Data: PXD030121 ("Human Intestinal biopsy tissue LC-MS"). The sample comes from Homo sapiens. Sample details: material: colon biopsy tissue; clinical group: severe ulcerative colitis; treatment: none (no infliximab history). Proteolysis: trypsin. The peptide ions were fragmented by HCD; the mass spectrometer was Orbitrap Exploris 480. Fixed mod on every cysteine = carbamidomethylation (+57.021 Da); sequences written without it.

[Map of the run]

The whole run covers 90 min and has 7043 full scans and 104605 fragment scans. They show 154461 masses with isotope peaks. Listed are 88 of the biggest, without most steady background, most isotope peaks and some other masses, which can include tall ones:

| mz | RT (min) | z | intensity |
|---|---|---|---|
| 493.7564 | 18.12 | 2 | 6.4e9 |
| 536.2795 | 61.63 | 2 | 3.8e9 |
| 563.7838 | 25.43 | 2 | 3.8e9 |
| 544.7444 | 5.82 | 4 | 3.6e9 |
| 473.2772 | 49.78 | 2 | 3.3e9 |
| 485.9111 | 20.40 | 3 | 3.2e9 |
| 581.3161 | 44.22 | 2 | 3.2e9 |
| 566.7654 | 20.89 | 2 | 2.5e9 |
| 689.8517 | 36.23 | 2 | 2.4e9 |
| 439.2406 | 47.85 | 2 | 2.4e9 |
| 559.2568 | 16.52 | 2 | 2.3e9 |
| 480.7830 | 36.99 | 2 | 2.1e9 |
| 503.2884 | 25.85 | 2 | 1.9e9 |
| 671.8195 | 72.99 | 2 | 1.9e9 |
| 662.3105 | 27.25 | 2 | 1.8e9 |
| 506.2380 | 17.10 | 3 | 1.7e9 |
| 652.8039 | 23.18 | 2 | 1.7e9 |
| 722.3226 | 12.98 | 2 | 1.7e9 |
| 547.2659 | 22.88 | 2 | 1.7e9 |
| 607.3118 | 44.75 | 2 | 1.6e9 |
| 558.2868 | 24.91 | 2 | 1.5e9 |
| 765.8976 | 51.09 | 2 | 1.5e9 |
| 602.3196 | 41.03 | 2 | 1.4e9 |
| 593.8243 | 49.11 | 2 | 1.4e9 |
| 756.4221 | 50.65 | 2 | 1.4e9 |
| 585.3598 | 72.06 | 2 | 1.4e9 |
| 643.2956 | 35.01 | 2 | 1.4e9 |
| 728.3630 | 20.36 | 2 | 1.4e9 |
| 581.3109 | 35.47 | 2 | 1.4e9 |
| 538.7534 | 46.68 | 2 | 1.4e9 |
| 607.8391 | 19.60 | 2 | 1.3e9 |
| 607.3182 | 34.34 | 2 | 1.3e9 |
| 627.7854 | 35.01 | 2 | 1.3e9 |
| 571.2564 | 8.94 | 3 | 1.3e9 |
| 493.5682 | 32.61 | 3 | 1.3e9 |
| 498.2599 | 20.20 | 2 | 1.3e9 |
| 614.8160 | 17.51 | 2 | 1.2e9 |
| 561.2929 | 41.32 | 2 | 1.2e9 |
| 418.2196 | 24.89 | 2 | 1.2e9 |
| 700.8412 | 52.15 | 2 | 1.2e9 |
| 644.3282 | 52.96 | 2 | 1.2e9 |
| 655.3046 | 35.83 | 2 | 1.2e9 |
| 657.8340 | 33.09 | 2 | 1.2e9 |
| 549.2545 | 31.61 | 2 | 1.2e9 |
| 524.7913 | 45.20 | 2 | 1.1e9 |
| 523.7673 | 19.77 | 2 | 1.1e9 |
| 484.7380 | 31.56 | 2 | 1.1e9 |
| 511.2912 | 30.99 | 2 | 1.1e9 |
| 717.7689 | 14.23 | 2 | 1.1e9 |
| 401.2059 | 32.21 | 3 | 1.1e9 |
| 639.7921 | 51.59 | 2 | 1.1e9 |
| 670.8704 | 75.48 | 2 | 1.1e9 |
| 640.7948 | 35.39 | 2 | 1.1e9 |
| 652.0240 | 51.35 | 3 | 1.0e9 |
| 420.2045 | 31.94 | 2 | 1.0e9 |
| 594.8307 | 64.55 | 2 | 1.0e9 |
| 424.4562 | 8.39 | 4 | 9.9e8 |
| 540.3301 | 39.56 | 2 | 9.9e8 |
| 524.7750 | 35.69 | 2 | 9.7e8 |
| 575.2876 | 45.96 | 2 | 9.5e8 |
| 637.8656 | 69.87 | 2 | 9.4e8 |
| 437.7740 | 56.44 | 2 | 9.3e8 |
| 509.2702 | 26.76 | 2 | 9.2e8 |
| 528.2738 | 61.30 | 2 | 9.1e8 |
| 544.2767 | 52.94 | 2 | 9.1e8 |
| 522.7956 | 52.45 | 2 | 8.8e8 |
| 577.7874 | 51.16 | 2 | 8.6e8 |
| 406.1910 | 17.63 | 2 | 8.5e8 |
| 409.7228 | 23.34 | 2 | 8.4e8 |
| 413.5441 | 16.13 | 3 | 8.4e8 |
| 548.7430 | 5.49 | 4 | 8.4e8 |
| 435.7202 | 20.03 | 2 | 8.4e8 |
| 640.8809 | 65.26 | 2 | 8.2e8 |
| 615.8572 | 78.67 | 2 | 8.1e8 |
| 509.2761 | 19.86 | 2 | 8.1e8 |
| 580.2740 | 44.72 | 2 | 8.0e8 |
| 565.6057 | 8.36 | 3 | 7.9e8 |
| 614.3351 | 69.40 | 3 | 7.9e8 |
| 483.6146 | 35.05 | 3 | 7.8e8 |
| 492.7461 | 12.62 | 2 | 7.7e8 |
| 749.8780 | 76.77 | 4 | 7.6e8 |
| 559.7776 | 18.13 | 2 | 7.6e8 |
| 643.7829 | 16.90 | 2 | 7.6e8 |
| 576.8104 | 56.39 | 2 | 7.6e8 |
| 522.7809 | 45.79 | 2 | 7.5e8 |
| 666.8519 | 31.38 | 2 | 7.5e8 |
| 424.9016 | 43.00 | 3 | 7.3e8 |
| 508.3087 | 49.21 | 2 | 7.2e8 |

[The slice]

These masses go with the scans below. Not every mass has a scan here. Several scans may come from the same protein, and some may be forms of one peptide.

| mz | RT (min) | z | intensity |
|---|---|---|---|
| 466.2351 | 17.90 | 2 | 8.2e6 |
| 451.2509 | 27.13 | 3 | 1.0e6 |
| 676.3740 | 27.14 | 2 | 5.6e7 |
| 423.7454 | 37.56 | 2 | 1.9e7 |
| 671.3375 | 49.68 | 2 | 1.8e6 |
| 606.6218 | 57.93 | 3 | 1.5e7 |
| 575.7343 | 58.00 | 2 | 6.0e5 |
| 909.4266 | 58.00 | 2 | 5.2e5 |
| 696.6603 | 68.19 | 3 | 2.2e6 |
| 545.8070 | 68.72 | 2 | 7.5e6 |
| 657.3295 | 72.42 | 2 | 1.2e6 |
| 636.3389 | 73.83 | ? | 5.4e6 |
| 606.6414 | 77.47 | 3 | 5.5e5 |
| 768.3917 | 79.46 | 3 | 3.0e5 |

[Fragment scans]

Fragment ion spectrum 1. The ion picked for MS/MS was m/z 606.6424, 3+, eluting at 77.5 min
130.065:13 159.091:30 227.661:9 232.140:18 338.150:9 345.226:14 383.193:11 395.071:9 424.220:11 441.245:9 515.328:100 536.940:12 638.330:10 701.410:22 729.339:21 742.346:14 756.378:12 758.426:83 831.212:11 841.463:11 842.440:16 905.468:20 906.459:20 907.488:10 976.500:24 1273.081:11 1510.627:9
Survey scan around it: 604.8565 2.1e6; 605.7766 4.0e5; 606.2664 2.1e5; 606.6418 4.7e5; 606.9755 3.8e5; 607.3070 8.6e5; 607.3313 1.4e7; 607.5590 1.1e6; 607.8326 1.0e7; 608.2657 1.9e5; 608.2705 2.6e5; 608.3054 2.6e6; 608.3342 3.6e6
Fragment annotation:
515.328,y5
758.426,y7
159.091,immonium W
976.500,y9
701.410,y6
729.339,b7
905.468,y8
232.140,y2
345.226,y3
841.463,y8-CH4SO
424.220,b5-NH3
441.245,b5
Peptide: LGNGVQCLAM(ox)GWGLLGR, 0.99

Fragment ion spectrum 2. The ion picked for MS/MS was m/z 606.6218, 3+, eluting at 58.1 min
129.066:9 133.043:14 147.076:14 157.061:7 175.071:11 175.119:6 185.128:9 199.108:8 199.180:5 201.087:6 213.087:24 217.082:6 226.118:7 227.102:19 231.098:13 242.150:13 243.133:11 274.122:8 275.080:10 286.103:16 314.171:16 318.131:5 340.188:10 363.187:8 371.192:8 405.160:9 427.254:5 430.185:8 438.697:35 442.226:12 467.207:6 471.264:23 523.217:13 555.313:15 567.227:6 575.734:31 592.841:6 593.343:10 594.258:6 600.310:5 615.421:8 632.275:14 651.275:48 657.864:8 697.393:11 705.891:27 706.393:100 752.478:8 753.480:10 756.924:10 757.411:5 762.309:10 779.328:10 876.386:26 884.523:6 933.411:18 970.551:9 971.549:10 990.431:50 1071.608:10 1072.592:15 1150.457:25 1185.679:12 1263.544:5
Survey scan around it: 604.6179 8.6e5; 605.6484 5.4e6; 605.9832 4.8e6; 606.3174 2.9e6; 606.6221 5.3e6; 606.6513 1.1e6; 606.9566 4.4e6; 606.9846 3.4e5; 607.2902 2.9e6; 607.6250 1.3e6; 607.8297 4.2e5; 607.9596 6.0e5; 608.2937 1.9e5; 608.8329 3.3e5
Fragment annotation:
990.431,y10
651.275,y6
438.697,y8++
575.734,y11++
876.386,y8
1150.457,y11
933.411,y9
314.171,int(ALE)
555.313,b6
632.275,y12++
133.043,immonium C(cam)
523.217,y4
242.150,b3
442.226,b5
243.133,int(LE)
779.328,y7
762.309,y7-NH3
275.080,int(CGG)
129.066,b2
185.128,int(AL)
371.192,b4
363.187,y3
274.122,int(LC)
430.185,y8-NH3++
226.118,int(PQ)
594.258,y5
201.087,int(EA)
217.082,int(SE)
467.207,y9++
427.254,int(LEAL)
1263.544,y12
Peptide: GALEALLCGGPQGACSEK, 0.99

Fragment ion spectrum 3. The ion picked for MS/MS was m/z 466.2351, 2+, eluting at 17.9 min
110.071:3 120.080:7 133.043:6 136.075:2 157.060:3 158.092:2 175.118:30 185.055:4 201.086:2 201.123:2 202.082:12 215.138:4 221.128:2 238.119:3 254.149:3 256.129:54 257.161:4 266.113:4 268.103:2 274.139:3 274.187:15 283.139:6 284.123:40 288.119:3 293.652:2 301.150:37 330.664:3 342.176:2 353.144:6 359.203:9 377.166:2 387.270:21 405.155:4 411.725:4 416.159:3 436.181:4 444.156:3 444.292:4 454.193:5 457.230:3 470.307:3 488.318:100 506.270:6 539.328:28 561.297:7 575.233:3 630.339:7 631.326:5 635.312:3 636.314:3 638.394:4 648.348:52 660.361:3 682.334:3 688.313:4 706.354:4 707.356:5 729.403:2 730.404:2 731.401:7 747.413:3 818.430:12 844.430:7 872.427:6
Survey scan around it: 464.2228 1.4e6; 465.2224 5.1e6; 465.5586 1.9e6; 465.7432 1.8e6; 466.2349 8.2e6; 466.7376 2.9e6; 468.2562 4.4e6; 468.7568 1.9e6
Fragment annotation:
488.318,y4
256.129,a3
648.348,y5
284.123,b3
175.118,y1
387.270,y3
274.187,y2
630.339,y5-H2O
844.430,y7
133.043,immonium C(cam)
631.326,y5-NH3
257.161,y2-NH3
266.113,b3-H2O
185.055,b2
215.138,int(TL)
470.307,y4-H2O
747.413,y6
157.060,a2
457.230,p-H2O++
416.159,a4
444.156,b4
729.403,y6-H2O
158.092,y1-NH3
Peptide: SN(-nh3)VCTLVR, 0.70; or anything else, 0.30

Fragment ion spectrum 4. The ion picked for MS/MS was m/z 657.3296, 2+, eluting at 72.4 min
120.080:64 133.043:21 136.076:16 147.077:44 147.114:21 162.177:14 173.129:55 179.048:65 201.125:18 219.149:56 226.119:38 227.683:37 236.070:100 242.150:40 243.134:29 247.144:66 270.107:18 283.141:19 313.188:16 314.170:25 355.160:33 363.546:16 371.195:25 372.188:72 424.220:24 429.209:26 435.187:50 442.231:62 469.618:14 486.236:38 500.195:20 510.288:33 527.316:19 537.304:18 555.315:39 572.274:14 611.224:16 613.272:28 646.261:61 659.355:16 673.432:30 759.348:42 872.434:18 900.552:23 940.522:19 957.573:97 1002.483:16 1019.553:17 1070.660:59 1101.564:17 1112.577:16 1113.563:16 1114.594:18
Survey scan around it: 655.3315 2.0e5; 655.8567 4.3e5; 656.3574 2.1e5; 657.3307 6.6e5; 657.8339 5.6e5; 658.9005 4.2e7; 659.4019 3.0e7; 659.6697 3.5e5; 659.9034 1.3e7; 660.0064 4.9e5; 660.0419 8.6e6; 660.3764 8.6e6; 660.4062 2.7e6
Relative to scan 2, the neutral mass is about 504.20 Da lighter. Shared peaks include that scan's b3, b4, b5 and b6. Shifted by that mass: that scan's y6 to 147.077 (y2 here), y8 to 372.188 (y4 here), y9 to 429.209 (y5 here), y10 to 486.236 (y6 here), y11 to 646.261 (y7 here).
Fragment annotation:
372.188,y4
442.231,b5
646.261,y7
147.077,y2
759.348,y8
242.150,b3
555.315,b6
486.236,y6
355.160,y4-NH3
429.209,y5
371.195,b4
314.170,int(ALE)
424.220,b5-H2O
133.043,immonium C(cam)
283.141,int(GPQ)
537.304,b6-H2O
872.434,y9
Peptide: GALEALLCGGPQGA, 0.99

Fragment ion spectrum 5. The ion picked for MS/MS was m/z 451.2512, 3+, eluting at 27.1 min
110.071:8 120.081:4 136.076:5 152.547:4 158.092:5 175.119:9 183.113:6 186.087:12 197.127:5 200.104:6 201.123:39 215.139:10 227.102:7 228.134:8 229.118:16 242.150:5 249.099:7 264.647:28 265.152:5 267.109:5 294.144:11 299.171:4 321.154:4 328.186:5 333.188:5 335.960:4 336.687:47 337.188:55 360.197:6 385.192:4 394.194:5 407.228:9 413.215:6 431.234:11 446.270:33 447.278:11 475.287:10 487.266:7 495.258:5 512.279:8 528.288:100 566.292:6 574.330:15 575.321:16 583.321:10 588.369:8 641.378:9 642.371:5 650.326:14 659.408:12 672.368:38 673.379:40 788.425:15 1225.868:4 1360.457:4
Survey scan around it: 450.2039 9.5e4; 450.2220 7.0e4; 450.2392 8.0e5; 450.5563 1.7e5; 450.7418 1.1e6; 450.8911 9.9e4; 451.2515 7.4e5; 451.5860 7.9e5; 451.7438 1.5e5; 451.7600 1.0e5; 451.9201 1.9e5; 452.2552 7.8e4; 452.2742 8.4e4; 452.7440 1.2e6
Fragment annotation:
528.288,y5
264.647,y5++
575.321,y11-NH3++
186.087,b2
431.234,y4
583.321,b6
641.378,y6
175.119,y1
512.279,b5
413.215,b4
566.292,b6-NH3
360.197,y3
158.092,a2
495.258,b5-NH3
299.171,int(QVA)
Peptide: ANVQVAQLPAQGR, 0.99

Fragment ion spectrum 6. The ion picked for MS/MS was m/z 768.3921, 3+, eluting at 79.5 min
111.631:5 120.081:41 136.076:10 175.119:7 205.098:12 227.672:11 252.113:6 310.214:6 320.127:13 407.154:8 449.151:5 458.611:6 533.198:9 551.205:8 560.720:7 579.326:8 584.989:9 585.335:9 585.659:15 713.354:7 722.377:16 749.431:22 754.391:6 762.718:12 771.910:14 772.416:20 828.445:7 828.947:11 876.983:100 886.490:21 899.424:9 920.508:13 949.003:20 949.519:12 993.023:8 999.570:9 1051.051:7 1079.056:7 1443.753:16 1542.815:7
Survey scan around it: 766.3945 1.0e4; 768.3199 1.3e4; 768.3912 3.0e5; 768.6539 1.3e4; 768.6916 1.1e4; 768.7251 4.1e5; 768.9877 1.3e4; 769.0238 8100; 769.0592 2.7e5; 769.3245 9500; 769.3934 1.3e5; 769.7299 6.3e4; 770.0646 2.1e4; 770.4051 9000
Fragment annotation:
876.983,y16++
120.081,immonium F
749.431,y7
886.490,y8
772.416,y14++ 13C
949.003,y18++
1443.753,y13
722.377,y13++
771.910,y14++
920.508,y17++
320.127,b3
205.098,b2
762.718,p-NH3+++
828.947,y15++ 13C
533.198,b6-H2O
585.335,y11++
999.570,y9
407.154,b4
551.205,b6
579.326,y5
175.119,y1
1542.815,y14
828.445,y15++
310.214,int(PLV)
Peptide: FGDSGSPLVCNGLIHGIASFVR, 0.99

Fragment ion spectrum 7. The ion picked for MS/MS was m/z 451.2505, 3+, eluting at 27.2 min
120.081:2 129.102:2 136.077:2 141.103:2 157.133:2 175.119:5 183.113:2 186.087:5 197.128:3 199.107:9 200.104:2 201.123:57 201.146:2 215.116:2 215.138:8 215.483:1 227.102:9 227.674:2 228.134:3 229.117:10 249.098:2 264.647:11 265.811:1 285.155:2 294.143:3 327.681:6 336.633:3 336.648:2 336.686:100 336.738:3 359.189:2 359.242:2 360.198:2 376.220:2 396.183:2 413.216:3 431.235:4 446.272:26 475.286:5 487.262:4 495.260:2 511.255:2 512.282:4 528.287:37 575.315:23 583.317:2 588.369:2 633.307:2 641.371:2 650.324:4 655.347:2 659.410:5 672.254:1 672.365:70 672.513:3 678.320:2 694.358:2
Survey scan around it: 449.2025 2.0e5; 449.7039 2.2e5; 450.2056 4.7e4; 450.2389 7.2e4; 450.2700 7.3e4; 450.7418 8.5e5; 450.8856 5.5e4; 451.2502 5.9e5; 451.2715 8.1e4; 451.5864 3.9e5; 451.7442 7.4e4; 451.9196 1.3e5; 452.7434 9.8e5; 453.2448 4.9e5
The same precursor as scan 5 and at about the same time. Recurring here: scan 5's b5, b6, y1, y3, y4, y5, y5++ and y6.
Fragment annotation:
528.287,y5
575.315,y11-NH3++
264.647,y5++
186.087,b2
175.119,y1
431.235,y4
512.282,b5
413.216,b4
495.260,b5-NH3
511.255,y5-NH3
641.371,y6
583.317,b6
396.183,b4-NH3
285.155,b3
215.116,y2-NH3
360.198,y3
Peptide: ANVQVAQLPAQGR, 0.99

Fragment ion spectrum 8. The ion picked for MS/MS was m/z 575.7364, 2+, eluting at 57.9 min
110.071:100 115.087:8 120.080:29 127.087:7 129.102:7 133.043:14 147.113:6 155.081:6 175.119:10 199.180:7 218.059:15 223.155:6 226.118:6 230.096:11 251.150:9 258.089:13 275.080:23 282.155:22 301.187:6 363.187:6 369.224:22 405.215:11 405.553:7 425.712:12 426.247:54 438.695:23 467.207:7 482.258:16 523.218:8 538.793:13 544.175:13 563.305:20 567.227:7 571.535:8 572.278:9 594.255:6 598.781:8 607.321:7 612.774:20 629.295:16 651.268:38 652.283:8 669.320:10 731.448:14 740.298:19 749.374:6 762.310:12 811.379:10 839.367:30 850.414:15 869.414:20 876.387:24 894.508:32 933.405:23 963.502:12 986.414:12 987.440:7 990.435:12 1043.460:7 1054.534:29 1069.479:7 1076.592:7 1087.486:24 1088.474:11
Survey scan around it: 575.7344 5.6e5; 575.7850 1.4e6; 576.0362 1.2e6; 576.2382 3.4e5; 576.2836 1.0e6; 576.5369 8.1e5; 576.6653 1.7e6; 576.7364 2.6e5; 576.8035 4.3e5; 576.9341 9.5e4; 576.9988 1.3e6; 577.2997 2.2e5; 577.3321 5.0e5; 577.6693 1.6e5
Against scan 2, the neutral mass is about 667.39 Da lighter. Shared peaks include that scan's y4, y5, y6, y8, y8++, y9, y9++ and y10.
Fragment annotation:
651.268,y6
876.387,y8
438.695,y8++
275.080,b3
933.405,y9
218.059,b2
133.043,a1
990.435,y10
762.310,y7-NH3
523.218,y4
567.227,p-NH3++
467.207,y9++
129.102,y1-H2O
147.113,y1
594.255,y5
363.187,y3
Peptide: CGGPQGACSEK, 0.99

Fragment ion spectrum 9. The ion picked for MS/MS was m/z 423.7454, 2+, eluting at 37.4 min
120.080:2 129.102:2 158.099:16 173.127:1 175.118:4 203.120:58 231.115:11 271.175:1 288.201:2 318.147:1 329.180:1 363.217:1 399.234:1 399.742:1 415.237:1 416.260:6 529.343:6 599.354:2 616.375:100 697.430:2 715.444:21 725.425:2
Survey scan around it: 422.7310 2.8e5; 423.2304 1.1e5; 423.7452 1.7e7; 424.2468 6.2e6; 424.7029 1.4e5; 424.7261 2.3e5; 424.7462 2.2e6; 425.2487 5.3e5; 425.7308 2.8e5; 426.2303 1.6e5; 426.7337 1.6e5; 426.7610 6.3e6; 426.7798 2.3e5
Fragment annotation:
616.375,y5
203.120,a2
715.444,y6
231.115,b2
416.260,y3
529.343,y4
175.118,y1
697.430,y6-H2O
599.354,y5-NH3
288.201,y2
318.147,b3
399.234,y3-NH3
271.175,y2-NH3
329.180,int(SLQ)
415.237,p-NH3++
Peptide: MVSLQLR, 0.99

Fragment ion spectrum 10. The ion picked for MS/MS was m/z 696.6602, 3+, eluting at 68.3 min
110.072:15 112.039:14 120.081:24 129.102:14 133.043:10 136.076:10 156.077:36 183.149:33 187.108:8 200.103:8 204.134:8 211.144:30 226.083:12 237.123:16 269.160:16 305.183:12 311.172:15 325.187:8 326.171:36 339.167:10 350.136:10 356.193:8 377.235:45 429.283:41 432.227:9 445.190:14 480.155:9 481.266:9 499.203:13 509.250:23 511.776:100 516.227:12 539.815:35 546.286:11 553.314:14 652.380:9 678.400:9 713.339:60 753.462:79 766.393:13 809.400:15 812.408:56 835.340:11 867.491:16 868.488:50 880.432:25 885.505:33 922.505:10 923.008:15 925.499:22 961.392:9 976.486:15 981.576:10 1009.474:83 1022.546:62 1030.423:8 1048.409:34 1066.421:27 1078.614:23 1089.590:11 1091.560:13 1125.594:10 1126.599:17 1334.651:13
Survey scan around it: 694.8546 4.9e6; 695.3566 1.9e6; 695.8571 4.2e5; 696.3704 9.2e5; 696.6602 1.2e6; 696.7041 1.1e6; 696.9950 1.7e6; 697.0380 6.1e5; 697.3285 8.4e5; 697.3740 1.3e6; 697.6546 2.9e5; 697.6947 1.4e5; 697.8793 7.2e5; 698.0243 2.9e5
Fragment annotation:
511.776,y9++
1022.546,y9
713.339,y6
812.408,y7
156.077,y1
1048.409,b11-H2O
1066.421,b11
120.081,immonium F
925.499,y8
269.160,y2
110.072,immonium H
445.190,int(CNGL)
553.314,y5
499.203,b5-NH3
1091.560,y10-H2O
516.227,b5
546.286,y10-H2O++
835.340,b8
339.167,b4-NH3
133.043,immonium C(cam)
480.155,int(CFGD)
961.392,b10-H2O
200.103,b2
356.193,b4
Peptide: QAGVCFGDSGSPLVCNGLIH, 0.99

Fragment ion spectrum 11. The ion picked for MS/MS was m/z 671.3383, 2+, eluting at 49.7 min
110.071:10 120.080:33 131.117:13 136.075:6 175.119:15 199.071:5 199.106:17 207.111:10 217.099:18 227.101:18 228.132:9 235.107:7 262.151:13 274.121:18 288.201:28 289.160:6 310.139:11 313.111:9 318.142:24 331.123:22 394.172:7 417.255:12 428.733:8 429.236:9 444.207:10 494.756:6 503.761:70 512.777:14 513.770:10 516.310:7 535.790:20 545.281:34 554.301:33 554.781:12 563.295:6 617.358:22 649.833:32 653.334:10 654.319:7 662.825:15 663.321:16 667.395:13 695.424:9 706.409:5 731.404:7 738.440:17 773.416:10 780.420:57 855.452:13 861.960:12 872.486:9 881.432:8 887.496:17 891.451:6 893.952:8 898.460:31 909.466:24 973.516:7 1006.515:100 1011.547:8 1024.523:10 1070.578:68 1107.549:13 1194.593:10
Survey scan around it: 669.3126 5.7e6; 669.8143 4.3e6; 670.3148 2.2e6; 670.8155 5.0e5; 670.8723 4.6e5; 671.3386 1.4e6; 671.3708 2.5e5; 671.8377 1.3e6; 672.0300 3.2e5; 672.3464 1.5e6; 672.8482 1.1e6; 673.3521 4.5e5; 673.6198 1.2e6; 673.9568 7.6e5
Fragment annotation:
1006.515,y8
503.761,y8++
780.420,y6
545.281,y9-H2O++
120.080,immonium F
288.201,y2
909.466,y7
318.142,b3-H2O
617.358,y5
227.101,int(PE)
217.099,b2-H2O
199.106,int(TP)
663.321,p-NH3++ 13C
175.119,y1
662.825,p-NH3++
1194.593,y10
207.111,a2
235.107,b2
516.310,y4
494.756,y8-H2O++
136.075,immonium Y
891.451,y7-H2O
Peptide: FSTPEYTVELR, 0.99

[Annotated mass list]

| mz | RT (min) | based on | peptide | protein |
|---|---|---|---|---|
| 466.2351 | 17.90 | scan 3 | SN(-nh3)VCTLVR (uncertain) | ELANE, if the peptide is right |
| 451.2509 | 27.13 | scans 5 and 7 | ANVQVAQLPAQGR | ELANE |
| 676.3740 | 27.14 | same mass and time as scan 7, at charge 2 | ANVQVAQLPAQGR | ELANE |
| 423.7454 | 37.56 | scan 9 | MVSLQLR | ELANE |
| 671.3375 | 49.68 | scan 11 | FSTPEYTVELR | ARHGAP27 |
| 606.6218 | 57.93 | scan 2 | GALEALLCGGPQGACSEK | MZB1 |
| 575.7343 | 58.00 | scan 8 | CGGPQGACSEK | MZB1 |
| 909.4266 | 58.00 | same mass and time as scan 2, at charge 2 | GALEALLCGGPQGACSEK | MZB1 |
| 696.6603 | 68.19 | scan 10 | QAGVCFGDSGSPLVCNGLIH | ELANE |
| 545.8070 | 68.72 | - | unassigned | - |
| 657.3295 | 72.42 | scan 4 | GALEALLCGGPQGA | MZB1 |
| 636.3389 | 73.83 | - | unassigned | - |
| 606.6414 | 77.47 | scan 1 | LGNGVQCLAM(ox)GWGLLGR | ELANE |
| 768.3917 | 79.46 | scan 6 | FGDSGSPLVCNGLIHGIASFVR | ELANE |

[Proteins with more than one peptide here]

- Scans 1, 5, 6, 7, 9 and 10: 5 peptides of Neutrophil elastase (ELANE, P08246). These scans cover residues 44-50, 131-143, 145-161 and 194-220 of its 267 residues. Scan 3 may belong here too.
- Scans 2, 4 and 8: 3 peptides of Marginal zone B- and B1-cell-specific protein (MZB1, Q8WU39). These scans cover residues 164-181 of its 189 residues.